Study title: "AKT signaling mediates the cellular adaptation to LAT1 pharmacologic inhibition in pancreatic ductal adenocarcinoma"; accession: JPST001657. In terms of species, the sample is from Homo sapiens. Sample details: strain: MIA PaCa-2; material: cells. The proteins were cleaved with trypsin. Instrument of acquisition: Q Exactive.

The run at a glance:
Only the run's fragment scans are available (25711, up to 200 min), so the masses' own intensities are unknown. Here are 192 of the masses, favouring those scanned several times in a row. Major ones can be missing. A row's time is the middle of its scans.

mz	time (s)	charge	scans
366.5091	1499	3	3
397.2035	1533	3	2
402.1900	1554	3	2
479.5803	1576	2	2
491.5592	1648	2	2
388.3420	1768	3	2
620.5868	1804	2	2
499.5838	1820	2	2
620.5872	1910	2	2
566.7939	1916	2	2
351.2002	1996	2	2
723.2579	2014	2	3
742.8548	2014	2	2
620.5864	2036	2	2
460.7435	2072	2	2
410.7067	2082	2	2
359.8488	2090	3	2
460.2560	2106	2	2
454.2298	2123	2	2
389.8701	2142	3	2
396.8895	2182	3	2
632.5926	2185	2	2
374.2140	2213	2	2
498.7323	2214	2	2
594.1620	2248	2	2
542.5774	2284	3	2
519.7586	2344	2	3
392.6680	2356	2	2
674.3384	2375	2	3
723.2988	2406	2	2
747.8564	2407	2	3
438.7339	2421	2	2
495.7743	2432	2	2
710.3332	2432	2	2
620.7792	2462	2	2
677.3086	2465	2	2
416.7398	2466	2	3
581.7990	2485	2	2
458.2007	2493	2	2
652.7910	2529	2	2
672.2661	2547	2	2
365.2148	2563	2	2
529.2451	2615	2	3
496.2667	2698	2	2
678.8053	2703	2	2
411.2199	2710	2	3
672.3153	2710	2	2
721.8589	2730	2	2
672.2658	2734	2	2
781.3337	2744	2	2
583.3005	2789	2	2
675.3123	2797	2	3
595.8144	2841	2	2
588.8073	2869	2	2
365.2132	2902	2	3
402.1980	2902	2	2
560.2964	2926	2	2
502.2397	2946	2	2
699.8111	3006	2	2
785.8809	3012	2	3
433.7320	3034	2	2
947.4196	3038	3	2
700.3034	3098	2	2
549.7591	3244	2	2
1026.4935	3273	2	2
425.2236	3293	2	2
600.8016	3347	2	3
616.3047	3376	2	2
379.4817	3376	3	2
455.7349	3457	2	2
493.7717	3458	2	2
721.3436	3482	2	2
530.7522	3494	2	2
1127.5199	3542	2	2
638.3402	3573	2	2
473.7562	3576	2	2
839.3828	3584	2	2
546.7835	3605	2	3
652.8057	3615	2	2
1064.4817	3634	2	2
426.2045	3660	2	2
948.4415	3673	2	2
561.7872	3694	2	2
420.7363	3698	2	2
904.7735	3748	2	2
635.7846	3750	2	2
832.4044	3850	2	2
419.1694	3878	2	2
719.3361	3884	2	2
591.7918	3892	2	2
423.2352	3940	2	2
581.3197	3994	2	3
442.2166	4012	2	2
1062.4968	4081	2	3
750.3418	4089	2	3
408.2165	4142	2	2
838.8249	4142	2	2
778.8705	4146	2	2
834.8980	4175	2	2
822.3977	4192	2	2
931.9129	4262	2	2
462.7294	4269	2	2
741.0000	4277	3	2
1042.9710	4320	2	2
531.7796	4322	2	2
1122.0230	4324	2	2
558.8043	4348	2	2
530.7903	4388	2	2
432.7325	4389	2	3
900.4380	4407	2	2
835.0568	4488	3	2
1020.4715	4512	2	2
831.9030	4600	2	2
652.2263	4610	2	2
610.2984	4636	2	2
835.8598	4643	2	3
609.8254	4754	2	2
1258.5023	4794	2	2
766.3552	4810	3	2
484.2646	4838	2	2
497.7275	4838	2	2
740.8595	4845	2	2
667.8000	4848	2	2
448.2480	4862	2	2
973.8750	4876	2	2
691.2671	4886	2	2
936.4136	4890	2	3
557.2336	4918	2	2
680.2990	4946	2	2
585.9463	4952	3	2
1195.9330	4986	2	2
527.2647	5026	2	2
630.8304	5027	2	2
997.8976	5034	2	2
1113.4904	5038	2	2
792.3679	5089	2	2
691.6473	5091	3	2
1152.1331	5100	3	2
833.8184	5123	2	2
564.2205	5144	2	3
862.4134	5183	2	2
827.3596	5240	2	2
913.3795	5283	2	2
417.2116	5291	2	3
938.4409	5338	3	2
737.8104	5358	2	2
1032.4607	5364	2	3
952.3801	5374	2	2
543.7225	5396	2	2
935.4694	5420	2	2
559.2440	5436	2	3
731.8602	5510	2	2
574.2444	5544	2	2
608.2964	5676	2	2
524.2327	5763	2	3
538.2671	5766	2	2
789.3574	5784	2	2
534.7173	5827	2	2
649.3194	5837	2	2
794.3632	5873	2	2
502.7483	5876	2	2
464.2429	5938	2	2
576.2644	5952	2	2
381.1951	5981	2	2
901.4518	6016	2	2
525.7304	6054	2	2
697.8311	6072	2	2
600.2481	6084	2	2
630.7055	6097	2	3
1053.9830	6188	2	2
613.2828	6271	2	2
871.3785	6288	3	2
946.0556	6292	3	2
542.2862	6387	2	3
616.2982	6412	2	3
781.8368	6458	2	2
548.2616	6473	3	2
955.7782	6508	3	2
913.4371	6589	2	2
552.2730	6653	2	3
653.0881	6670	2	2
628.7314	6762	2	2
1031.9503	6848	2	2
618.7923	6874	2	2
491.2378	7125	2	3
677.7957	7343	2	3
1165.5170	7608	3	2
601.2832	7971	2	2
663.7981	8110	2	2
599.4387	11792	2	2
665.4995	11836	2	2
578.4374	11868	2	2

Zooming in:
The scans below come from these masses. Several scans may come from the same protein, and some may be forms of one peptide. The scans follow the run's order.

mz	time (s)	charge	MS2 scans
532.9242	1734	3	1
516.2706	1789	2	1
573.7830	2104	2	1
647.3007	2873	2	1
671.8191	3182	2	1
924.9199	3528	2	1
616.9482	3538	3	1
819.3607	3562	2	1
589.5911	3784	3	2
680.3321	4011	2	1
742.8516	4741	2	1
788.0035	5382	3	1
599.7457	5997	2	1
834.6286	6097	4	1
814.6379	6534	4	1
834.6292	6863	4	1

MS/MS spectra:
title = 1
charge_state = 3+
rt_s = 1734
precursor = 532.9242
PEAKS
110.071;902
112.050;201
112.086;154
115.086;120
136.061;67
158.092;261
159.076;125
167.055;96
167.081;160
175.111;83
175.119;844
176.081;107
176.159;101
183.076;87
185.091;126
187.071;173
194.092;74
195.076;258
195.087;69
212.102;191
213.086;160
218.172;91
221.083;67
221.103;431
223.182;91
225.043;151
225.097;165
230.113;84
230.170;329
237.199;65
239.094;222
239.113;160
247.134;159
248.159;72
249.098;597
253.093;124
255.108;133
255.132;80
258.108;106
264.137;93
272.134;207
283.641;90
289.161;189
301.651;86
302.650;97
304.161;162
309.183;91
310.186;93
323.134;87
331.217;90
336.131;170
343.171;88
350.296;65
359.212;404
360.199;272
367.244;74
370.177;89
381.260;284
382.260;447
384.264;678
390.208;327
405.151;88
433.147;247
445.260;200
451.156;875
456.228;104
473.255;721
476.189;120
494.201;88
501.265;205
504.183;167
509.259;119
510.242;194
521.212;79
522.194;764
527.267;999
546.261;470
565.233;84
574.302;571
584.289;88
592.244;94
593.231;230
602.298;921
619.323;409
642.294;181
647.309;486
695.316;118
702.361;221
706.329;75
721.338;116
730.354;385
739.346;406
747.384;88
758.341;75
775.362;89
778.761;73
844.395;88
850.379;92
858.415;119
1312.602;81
Fragment ions: 175.12 -> y1, 289.16 -> y2, 390.21 -> y3, 527.27 -> y4, 264.14 -> y4^2, 642.29 -> y5, 739.35 -> y6, 370.18 -> y6^2, 359.21 -> b1, 473.26 -> b2, 602.30 -> b3, 730.35 -> b4, 858.42 -> b5, 158.09 -> y1-NH3, 272.13 -> y2-NH3, 509.26 -> y4-H2O, 510.24 -> y4-NH3, 255.13 -> y4-H2O^2, 721.34 -> y6-H2O, 850.38 -> y7-NH3, 456.23 -> b2-NH3, 584.29 -> b3-H2O, 331.22 -> a1, 445.26 -> a2, 574.30 -> a3, 702.36 -> a4, 565.23 -> internal PDHTN, 110.07 -> immonium H, 112.09 -> immonium R-NH3, 230.17 -> tag ion
Match: (tmt)-ENEQQPDHTNR (99%)

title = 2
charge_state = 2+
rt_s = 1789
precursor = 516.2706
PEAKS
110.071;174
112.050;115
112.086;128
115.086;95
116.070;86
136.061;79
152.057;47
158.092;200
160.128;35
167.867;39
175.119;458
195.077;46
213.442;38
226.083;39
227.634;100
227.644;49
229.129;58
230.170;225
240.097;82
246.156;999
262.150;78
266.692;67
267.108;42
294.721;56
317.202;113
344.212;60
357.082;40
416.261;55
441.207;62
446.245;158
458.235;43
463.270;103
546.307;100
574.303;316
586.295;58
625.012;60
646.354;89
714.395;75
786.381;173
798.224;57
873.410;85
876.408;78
Fragment ions: 175.12 -> y1, 246.16 -> y2, 458.24 -> y4, 586.30 -> y5, 317.20 -> b1, 446.25 -> b2, 574.30 -> b3, 786.38 -> b5, 158.09 -> y1-NH3, 229.13 -> y2-NH3, 441.21 -> y4-NH3, 546.31 -> a3, 112.09 -> immonium R-NH3, 230.17 -> tag ion
Match: (tmt)-SEQPDAR (75%) or other (25%)

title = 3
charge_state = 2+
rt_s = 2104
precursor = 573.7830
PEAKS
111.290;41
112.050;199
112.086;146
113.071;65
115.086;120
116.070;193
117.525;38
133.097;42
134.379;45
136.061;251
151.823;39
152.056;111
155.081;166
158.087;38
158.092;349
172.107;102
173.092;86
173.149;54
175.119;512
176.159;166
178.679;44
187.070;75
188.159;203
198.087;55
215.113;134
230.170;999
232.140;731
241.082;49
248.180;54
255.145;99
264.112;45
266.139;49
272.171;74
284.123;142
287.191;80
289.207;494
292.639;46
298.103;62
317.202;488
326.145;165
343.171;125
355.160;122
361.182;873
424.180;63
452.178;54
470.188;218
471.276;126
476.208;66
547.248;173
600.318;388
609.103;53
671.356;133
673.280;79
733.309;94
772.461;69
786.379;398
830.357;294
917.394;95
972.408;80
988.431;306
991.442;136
Fragment ions: 175.12 -> y1, 232.14 -> y2, 361.18 -> y3, 476.21 -> y4, 547.25 -> y5, 733.31 -> y7, 830.36 -> y8, 317.20 -> b1, 471.28 -> b3, 600.32 -> b4, 671.36 -> b5, 786.38 -> b6, 158.09 -> y1-NH3, 215.11 -> y2-NH3, 343.17 -> y3-H2O, 289.21 -> a1, 155.08 -> internal PG, 187.07 -> internal GE, 284.12 -> internal PGE, 355.16 -> internal PGEA, 470.19 -> internal PGEAD, 112.09 -> immonium R-NH3, 230.17 -> tag ion
Match: (tmt)-SPGEADEGR (99%)

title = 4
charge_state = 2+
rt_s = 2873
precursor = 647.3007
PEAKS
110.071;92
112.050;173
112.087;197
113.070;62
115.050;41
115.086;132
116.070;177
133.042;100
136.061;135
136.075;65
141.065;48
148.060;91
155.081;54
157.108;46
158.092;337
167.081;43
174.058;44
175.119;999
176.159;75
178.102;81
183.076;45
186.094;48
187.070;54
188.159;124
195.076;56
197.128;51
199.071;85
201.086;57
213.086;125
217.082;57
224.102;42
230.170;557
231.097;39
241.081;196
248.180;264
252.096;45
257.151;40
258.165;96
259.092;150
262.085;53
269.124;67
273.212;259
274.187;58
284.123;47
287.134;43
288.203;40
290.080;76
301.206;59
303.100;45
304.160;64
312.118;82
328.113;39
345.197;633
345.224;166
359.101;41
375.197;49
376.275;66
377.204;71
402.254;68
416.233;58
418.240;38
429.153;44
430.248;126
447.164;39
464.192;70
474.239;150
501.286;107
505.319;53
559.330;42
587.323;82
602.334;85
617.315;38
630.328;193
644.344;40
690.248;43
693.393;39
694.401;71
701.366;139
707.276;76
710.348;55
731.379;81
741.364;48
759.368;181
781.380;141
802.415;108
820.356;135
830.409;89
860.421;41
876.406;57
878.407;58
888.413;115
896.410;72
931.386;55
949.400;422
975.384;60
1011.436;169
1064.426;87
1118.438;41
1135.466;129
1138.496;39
Fragment ions: 175.12 -> y1, 304.16 -> y2, 464.19 -> y3, 707.28 -> y6, 820.36 -> y7, 949.40 -> y8, 345.20 -> b1, 474.24 -> b2, 587.32 -> b3, 644.34 -> b4, 701.37 -> b5, 830.41 -> b6, 157.11 -> y1-H2O, 158.09 -> y1-NH3, 287.13 -> y2-NH3, 447.16 -> y3-NH3, 690.25 -> y6-NH3, 931.39 -> y8-H2O, 559.33 -> a3, 802.42 -> a6, 112.09 -> immonium R-NH3, 133.04 -> immonium C(cam), 230.17 -> tag ion
Match: (tmt)-N(deam)EIGGEC(cam)ER (99%)

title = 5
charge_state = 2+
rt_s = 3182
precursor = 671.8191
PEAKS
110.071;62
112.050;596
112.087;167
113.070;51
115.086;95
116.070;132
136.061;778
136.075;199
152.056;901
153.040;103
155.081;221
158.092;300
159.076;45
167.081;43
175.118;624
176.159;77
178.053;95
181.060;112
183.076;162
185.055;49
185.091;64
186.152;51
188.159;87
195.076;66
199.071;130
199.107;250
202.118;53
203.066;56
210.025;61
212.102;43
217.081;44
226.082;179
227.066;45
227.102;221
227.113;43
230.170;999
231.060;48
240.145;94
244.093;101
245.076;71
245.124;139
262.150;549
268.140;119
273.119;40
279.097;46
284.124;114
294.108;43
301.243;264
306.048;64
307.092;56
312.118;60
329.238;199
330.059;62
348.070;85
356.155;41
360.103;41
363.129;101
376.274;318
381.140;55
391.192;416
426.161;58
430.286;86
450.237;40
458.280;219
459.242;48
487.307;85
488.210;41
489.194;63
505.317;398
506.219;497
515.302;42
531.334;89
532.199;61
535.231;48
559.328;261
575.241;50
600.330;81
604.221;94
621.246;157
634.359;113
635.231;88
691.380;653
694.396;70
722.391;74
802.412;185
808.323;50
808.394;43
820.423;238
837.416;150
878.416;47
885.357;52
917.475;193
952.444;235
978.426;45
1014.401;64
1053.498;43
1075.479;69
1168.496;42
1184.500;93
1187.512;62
Fragment ions: 175.12 -> y1, 262.15 -> y2, 391.19 -> y3, 506.22 -> y4, 621.25 -> y5, 885.36 -> y7, 1014.40 -> y8, 329.24 -> b1, 458.28 -> b2, 559.33 -> b3, 722.39 -> b4, 837.42 -> b5, 952.44 -> b6, 158.09 -> y1-NH3, 245.12 -> y2-NH3, 488.21 -> y4-H2O, 489.19 -> y4-NH3, 604.22 -> y5-NH3, 301.24 -> a1, 430.29 -> a2, 531.33 -> a3, 694.40 -> a4, 360.10 -> internal N(deam)DE, 112.09 -> immonium R-NH3, 136.08 -> immonium Y, 230.17 -> tag ion
Match: (tmt)-VETYN(deam)DESR (99%)

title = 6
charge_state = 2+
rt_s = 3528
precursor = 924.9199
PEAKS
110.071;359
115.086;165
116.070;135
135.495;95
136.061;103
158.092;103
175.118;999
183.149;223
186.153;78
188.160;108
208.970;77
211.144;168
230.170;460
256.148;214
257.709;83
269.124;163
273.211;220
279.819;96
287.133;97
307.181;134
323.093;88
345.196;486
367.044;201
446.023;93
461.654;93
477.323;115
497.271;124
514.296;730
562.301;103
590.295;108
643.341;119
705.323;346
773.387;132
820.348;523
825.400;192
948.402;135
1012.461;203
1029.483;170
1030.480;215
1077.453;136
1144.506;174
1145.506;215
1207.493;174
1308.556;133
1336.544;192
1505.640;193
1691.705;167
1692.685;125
Fragment ions: 175.12 -> y1, 514.30 -> y4, 643.34 -> y5, 1029.48 -> y8, 1144.51 -> y9, 345.20 -> b1, 590.30 -> b4, 705.32 -> b5, 820.35 -> b6, 948.40 -> b7, 1077.45 -> b8, 158.09 -> y1-NH3, 287.13 -> y2-NH3, 497.27 -> y4-NH3, 1012.46 -> y8-NH3, 562.30 -> a4, 183.15 -> internal PL-CO, 211.14 -> internal PL, 230.17 -> tag ion, 1030.48 -> y8 iso1, 1145.51 -> y9 iso1
Match: (tmt)-DSGTDDQEEEPLER (99%)

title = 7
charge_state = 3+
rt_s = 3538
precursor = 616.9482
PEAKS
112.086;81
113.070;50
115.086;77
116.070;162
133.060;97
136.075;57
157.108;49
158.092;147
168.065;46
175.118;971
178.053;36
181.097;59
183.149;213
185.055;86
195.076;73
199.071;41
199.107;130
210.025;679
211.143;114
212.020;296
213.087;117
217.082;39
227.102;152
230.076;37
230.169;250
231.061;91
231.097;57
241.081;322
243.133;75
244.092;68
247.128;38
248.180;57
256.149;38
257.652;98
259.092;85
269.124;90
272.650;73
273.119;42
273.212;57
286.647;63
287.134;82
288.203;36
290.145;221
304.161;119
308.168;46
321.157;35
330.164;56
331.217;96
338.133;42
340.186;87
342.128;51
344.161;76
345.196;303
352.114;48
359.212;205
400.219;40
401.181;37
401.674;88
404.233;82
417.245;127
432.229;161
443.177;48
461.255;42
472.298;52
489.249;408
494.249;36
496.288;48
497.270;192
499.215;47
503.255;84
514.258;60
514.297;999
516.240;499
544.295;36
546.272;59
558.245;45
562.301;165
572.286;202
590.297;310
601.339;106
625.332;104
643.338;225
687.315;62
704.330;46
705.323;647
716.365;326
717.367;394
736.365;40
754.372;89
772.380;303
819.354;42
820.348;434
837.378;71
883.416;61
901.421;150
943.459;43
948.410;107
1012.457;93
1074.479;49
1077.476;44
The same neutral mass as scan 6, in a different charge state and at about the same time. Recurring here: scan 6's b1, b4, b5, b6, b7, y1, y4 and y5.
Fragment ions: 175.12 -> y1, 304.16 -> y2, 417.25 -> y3, 514.30 -> y4, 257.65 -> y4^2, 643.34 -> y5, 772.38 -> y6, 901.42 -> y7, 345.20 -> b1, 432.23 -> b2, 489.25 -> b3, 590.30 -> b4, 705.32 -> b5, 820.35 -> b6, 948.41 -> b7, 157.11 -> y1-H2O, 158.09 -> y1-NH3, 287.13 -> y2-NH3, 400.22 -> y3-NH3, 496.29 -> y4-H2O, 497.27 -> y4-NH3, 625.33 -> y5-H2O, 754.37 -> y6-H2O, 883.42 -> y7-H2O, 1012.46 -> y8-NH3, 572.29 -> b4-H2O, 687.32 -> b5-H2O, 404.23 -> a2, 461.26 -> a3, 562.30 -> a4, 183.15 -> internal PL-CO, 199.07 -> internal TD-H2O, 199.11 -> internal EP-CO, 211.14 -> internal PL, 217.08 -> internal TD, 227.10 -> internal EP, 231.06 -> internal DD, 231.10 -> internal EE-CO, 241.08 -> internal EE-H2O, 243.13 -> internal LE, 244.09 -> internal DQ, 259.09 -> internal EE, 340.19 -> internal EPL, 112.09 -> immonium R-NH3, 230.17 -> tag ion
Match: (tmt)-DSGTDDQEEEPLER (99%)

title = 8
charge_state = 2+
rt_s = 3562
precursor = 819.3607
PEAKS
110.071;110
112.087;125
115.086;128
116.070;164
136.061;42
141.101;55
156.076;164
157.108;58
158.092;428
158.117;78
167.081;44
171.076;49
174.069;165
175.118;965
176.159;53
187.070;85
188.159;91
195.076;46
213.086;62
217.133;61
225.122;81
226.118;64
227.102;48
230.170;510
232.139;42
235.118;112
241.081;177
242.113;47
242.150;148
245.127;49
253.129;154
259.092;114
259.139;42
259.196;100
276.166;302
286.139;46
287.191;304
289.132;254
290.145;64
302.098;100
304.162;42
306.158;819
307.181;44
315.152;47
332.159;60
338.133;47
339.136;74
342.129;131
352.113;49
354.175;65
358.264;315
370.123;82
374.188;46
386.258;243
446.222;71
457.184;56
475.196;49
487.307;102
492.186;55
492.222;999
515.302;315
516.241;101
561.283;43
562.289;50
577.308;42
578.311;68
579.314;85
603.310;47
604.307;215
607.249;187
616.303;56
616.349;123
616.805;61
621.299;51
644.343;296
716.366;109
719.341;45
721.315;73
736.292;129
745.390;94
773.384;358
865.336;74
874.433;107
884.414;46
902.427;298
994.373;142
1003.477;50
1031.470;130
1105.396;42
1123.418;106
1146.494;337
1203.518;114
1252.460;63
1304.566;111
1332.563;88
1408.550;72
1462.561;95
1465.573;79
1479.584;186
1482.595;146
Fragment ions: 175.12 -> y1, 306.16 -> y2, 492.22 -> y4, 607.25 -> y5, 736.29 -> y6, 865.34 -> y7, 994.37 -> y8, 1123.42 -> y9, 1252.46 -> y10, 287.19 -> b1, 386.26 -> b2, 515.30 -> b3, 644.34 -> b4, 773.38 -> b5, 902.43 -> b6, 1031.47 -> b7, 1146.49 -> b8, 1203.52 -> b9, 1332.56 -> b10, 157.11 -> y1-H2O, 158.09 -> y1-NH3, 289.13 -> y2-NH3, 475.20 -> y4-NH3, 884.41 -> b6-H2O, 259.20 -> a1, 358.26 -> a2, 487.31 -> a3, 616.35 -> a4, 745.39 -> a5, 874.43 -> a6, 1003.48 -> a7, 1304.57 -> a10, 187.07 -> internal GE, 241.08 -> internal EE-H2O, 259.09 -> internal EE, 302.10 -> internal EDG, 112.09 -> immonium R-NH3, 230.17 -> tag ion
Match: (tmt)-GVEEEEEDGEMR (99%)

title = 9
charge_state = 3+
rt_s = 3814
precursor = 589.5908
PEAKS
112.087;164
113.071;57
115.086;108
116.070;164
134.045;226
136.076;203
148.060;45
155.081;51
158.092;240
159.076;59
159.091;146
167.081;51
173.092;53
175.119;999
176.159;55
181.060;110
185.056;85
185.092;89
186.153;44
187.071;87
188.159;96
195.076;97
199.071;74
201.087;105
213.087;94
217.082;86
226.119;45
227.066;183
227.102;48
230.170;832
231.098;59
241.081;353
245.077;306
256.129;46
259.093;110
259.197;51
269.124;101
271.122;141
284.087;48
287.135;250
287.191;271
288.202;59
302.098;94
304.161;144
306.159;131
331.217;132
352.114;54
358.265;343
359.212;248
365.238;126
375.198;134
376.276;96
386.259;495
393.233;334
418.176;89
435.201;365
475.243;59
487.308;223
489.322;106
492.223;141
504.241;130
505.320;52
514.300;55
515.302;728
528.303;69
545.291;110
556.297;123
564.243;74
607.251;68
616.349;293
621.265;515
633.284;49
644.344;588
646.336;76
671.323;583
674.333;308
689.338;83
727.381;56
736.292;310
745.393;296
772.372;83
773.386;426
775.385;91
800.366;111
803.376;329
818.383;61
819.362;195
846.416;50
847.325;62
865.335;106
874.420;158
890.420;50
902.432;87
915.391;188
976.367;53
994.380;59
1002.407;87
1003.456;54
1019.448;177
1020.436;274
Compared with scan 8, the neutral mass is about 129.04 Da heavier. Shared peaks include that scan's b1, b2, b3, b4, b5 and b6. Shifted by that mass: scan 8's y1 to 304.16 (y2 here), y2 to 435.20 (y3 here), y4 to 621.27 (y5 here), y5 to 736.29 (y6 here), y6 to 865.34 (y7 here).
Fragment ions: 148.06 -> y1, 304.16 -> y2, 435.20 -> y3, 564.24 -> y4, 621.27 -> y5, 736.29 -> y6, 865.34 -> y7, 994.38 -> y8, 287.19 -> b1, 386.26 -> b2, 515.30 -> b3, 644.34 -> b4, 773.39 -> b5, 902.43 -> b6, 287.14 -> y2-NH3, 418.18 -> y3-NH3, 847.33 -> y7-H2O, 976.37 -> y8-H2O, 259.20 -> a1, 358.27 -> a2, 487.31 -> a3, 616.35 -> a4, 745.39 -> a5, 284.09 -> internal EDG-H2O, 302.10 -> internal EDG, 112.09 -> immonium R-NH3, 230.17 -> tag ion
Match: (tmt)-GVEEEEEDGEMRE (99%)

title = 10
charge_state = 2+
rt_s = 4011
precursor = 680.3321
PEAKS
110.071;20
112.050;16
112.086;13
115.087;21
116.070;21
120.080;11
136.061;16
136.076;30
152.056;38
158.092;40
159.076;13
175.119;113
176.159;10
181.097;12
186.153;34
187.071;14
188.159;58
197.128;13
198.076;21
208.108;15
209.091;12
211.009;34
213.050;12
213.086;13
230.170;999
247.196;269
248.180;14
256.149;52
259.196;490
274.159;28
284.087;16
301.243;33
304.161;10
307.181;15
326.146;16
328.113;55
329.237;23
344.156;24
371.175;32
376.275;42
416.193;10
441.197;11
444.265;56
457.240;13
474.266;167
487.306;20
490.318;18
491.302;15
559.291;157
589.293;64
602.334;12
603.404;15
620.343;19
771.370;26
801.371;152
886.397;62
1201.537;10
Fragment ions: 175.12 -> y1, 304.16 -> y2, 474.27 -> y4, 589.29 -> y5, 801.37 -> y7, 329.24 -> b1, 444.27 -> b2, 559.29 -> b3, 771.37 -> b5, 886.40 -> b6, 158.09 -> y1-NH3, 344.16 -> y3-NH3, 457.24 -> y4-NH3, 301.24 -> a1, 328.11 -> internal DDP, 441.20 -> internal PDDL, 112.09 -> immonium R-NH3, 230.17 -> tag ion
Match: (tmt)-VDDPDDLGER (99%)

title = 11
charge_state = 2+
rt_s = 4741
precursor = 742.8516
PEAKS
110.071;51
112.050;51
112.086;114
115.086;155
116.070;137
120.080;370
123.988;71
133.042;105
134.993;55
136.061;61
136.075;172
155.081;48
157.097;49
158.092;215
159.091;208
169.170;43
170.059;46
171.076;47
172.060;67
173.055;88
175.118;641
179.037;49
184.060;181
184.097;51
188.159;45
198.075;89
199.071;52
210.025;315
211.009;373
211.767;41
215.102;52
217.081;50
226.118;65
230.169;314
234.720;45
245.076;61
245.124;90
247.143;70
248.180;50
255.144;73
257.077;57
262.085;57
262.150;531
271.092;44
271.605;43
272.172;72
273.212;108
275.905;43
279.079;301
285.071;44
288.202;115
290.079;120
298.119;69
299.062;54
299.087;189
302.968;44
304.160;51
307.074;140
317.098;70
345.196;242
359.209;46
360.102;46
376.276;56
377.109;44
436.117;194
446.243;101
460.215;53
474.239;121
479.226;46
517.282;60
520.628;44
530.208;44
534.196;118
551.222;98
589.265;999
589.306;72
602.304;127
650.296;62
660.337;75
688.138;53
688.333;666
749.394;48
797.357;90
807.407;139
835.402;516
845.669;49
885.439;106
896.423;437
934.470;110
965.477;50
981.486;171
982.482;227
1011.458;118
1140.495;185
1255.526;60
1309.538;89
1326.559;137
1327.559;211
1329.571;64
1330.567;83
Fragment ions: 175.12 -> y1, 262.15 -> y2, 551.22 -> y4, 650.30 -> y5, 797.36 -> y6, 896.42 -> y7, 1011.46 -> y8, 1140.50 -> y9, 345.20 -> b1, 474.24 -> b2, 589.27 -> b3, 688.33 -> b4, 835.40 -> b5, 934.47 -> b6, 158.09 -> y1-NH3, 245.12 -> y2-NH3, 534.20 -> y4-NH3, 446.24 -> a2, 660.34 -> a4, 807.41 -> a5, 199.07 -> internal ES-H2O, 215.10 -> internal DV, 217.08 -> internal ES, 245.08 -> internal ED, 247.14 -> internal VF, 262.09 -> internal C(cam)E-CO, 290.08 -> internal C(cam)E, 377.11 -> internal C(cam)ES, 112.09 -> immonium R-NH3, 120.08 -> immonium F, 133.04 -> immonium C(cam), 230.17 -> tag ion
Match: (tmt)-DEDVFVC(cam)ESR (99%)

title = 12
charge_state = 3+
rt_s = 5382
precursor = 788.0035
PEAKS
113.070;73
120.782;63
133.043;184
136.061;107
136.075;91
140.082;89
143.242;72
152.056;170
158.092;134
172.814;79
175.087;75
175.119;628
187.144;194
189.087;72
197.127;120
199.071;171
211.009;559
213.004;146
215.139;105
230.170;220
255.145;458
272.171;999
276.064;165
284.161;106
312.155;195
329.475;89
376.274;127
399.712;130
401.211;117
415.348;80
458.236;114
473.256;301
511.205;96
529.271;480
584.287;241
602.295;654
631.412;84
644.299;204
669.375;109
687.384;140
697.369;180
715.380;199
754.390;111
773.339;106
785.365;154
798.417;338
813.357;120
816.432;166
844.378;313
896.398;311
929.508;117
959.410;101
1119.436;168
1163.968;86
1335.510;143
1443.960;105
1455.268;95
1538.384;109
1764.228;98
Fragment ions: 175.12 -> y1, 272.17 -> y2, 401.21 -> y3, 458.24 -> y4, 529.27 -> y5, 644.30 -> y6, 773.34 -> y7, 844.38 -> y8, 959.41 -> y9, 1119.44 -> y10, 1335.51 -> y12, 813.36 -> b5, 158.09 -> y1-NH3, 255.15 -> y2-NH3, 473.26 -> b3-H3PO4, 602.30 -> b4-H3PO4, 715.38 -> b5-H3PO4, 816.43 -> b6-H3PO4, 929.51 -> b7-H3PO4, 785.37 -> a5, 187.14 -> internal IT-CO, 197.13 -> internal IT-H2O, 215.14 -> internal IT, 276.06 -> internal C(cam)D, 133.04 -> immonium C(cam), 230.17 -> tag ion
Match: (tmt)-SSS(ph)EITLSEC(cam)DAEDAGEPR (55%) or (tmt)-SS(ph)SEITLSEC(cam)DAEDAGEPR (25%) or (tmt)-S(ph)SSEITLSEC(cam)DAEDAGEPR (15%)
The fragments leave the site open.

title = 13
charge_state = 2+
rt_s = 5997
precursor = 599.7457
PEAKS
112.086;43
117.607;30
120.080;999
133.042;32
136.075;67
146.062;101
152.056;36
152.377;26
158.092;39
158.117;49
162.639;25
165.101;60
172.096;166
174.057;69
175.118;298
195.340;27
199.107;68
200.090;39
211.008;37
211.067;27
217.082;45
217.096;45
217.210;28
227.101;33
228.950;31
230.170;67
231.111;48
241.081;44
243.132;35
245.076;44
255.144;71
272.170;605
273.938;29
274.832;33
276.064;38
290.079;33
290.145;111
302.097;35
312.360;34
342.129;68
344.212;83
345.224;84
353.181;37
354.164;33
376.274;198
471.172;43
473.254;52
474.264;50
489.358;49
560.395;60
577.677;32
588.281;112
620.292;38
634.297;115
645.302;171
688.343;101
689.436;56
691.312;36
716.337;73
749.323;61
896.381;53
Fragment ions: 175.12 -> y1, 345.22 -> y3, 474.26 -> y4, 634.30 -> y5, 749.32 -> y6, 896.38 -> y7, 174.06 -> b1, 158.09 -> y1-NH3, 146.06 -> a1, 112.09 -> immonium R-NH3, 120.08 -> immonium F, 133.04 -> immonium C(cam)
Match: (ac)-MEFDC(cam)EGLR (99%)

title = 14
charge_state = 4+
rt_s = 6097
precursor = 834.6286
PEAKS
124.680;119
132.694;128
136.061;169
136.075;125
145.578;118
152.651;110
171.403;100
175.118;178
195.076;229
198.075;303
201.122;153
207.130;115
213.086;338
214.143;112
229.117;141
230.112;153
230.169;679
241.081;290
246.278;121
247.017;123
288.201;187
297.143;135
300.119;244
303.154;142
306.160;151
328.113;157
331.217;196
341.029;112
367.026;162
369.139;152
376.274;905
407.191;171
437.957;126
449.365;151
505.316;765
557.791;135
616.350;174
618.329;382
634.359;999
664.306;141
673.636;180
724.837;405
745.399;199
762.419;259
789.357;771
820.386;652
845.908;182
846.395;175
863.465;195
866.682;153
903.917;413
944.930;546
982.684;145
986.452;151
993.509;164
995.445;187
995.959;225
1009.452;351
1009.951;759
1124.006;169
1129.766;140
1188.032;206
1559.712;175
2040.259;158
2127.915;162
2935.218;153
Fragment ions: 376.27 -> y1, 505.32 -> y2, 634.36 -> y3, 762.42 -> y4, 863.47 -> y5, 331.22 -> b1, 618.33 -> b4, 820.39 -> b6, 724.84 -> b11^2, 789.36 -> b12^2, 845.91 -> b13^2, 616.35 -> y3-H2O, 944.93 -> b15-H3PO4^2, 1009.45 -> b16-H3PO4^2, 1188.03 -> b19-H3PO4^2, 201.12 -> internal ID-CO, 229.12 -> internal ID, 230.11 -> internal TQ, 230.17 -> tag ion, 1009.95 -> b16-H3PO4^2 iso1
Match: (tmt)-TATDSDERIDDEIDT(ph)EVEETQEEK(tmt) (99%)

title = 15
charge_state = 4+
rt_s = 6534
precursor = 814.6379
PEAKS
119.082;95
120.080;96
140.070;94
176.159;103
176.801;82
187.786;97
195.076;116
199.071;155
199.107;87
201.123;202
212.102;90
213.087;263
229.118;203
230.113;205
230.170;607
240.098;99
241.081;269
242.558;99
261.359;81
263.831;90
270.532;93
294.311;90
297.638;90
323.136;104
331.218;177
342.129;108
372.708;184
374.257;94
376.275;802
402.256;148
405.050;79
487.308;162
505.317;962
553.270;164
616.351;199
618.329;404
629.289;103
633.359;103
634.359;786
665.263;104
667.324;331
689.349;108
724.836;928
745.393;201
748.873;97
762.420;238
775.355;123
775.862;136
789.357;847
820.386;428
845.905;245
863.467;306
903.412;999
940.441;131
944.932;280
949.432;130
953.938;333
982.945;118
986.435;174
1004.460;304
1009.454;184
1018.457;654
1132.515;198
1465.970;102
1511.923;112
Against scan 14, this peptide measures about 79.96 Da lighter. Shared peaks include scan 14's b11^2, b12^2, b13^2, y1, y2, y3, y4 and y5.
Fragment ions: 376.28 -> y1, 505.32 -> y2, 634.36 -> y3, 762.42 -> y4, 863.47 -> y5, 331.22 -> b1, 402.26 -> b2, 618.33 -> b4, 820.39 -> b6, 949.43 -> b7, 553.27 -> b8^2, 667.32 -> b10^2, 724.84 -> b11^2, 789.36 -> b12^2, 845.91 -> b13^2, 903.41 -> b14^2, 953.94 -> b15^2, 1018.46 -> b16^2, 1132.52 -> b18^2, 487.31 -> y2-H2O, 616.35 -> y3-H2O, 745.39 -> y4-NH3, 372.71 -> y4-H2O^2, 944.93 -> b15-H2O^2, 1009.45 -> b16-H2O^2, 374.26 -> a2, 201.12 -> internal ID-CO, 212.10 -> internal TQ-H2O, 229.12 -> internal ID, 230.11 -> internal TQ, 230.17 -> tag ion
Match: (tmt)-TATDSDERIDDEIDTEVEETQEEK(tmt) (99%)

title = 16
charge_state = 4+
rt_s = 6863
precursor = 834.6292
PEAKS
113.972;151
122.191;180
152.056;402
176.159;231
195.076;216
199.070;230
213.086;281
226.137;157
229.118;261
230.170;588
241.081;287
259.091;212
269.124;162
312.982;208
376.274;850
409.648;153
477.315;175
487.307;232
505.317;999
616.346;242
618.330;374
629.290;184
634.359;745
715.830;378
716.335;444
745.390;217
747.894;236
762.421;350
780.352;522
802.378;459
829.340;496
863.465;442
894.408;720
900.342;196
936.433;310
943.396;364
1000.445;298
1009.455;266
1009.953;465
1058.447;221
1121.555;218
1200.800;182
Same precursor as scan 14, but 13 min later. A modification may sit on another residue here, which would move the fragments between the two sites. Shared peaks include that scan's b4, y1, y2, y3, y4 and y5.
Fragment ions: 376.27 -> y1, 505.32 -> y2, 634.36 -> y3, 762.42 -> y4, 863.47 -> y5, 1121.56 -> y7, 618.33 -> b4, 900.34 -> b6, 829.34 -> b12^2, 943.40 -> b14^2, 1058.45 -> b16^2, 487.31 -> y2-H2O, 616.35 -> y3-H2O, 745.39 -> y4-NH3, 802.38 -> b6-H3PO4, 715.83 -> b11-H3PO4^2, 780.35 -> b12-H3PO4^2, 894.41 -> b14-H3PO4^2, 1009.46 -> b16-H3PO4^2, 229.12 -> internal ID, 241.08 -> internal EE-H2O, 259.09 -> internal EE, 230.17 -> tag ion, 716.34 -> b11-H3PO4^2 iso1, 1009.95 -> b16-H3PO4^2 iso1
Match: (tmt)-TATDS(ph)DERIDDEIDTEVEETQEEK(tmt) (85%) or (tmt)-TAT(ph)DSDERIDDEIDTEVEETQEEK(tmt) (10%) or (tmt)-T(ph)ATDSDERIDDEIDTEVEETQEEK(tmt) (5%)
The fragments leave the site open.

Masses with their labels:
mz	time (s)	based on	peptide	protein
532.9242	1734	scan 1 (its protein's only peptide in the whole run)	(tmt)-ENEQQPDHTNR	ZBTB25 (rests on one peptide)
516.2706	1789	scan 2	(tmt)-SEQPDAR (uncertain)	SIPA1L3, if the peptide is right
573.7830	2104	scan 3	(tmt)-SPGEADEGR	SIPA1L3
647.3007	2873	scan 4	(tmt)-N(deam)EIGGEC(cam)ER	SIPA1L3
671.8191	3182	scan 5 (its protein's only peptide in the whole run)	(tmt)-VETYN(deam)DESR	RPA1 (rests on one peptide)
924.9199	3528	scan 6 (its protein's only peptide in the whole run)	(tmt)-DSGTDDQEEEPLER	RNASEH2C (rests on one peptide)
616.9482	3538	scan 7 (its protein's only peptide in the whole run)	(tmt)-DSGTDDQEEEPLER	RNASEH2C (rests on one peptide)
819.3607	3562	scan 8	(tmt)-GVEEEEEDGEMR	SNRPF
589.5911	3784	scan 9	(tmt)-GVEEEEEDGEMRE	SNRPF
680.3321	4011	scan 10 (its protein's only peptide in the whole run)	(tmt)-VDDPDDLGER	MFAP3 (rests on one peptide)
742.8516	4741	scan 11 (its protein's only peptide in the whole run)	(tmt)-DEDVFVC(cam)ESR	PBRM1 (rests on one peptide)
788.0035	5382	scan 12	(tmt)-SSS(ph)EITLSEC(cam)DAEDAGEPR (site uncertain)	SIPA1L3
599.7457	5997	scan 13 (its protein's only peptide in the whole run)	(ac)-MEFDC(cam)EGLR	UEVLD (rests on one peptide)
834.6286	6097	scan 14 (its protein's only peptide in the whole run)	(tmt)-TATDSDERIDDEIDT(ph)EVEETQEEK(tmt)	ZC3H8 (rests on one peptide)
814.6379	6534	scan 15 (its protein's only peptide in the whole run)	(tmt)-TATDSDERIDDEIDTEVEETQEEK(tmt)	ZC3H8 (rests on one peptide)
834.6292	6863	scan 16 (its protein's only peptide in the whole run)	(tmt)-TATDS(ph)DERIDDEIDTEVEETQEEK(tmt) (site uncertain)	ZC3H8 (rests on one peptide)

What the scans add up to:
- Scans 3, 4 and 12: 3 peptides of Signal-induced proliferation-associated 1-like protein 3 (SIPA1L3, O60292). These scans cover residues 170-188, 317-325 and 432-440 of its 1781 residues. Scan 2 may belong here too.
- Scans 8 and 9: 2 peptides of Small nuclear ribonucleoprotein F (SNRPF, P62306). These scans cover residues 74-86 of its 86 residues.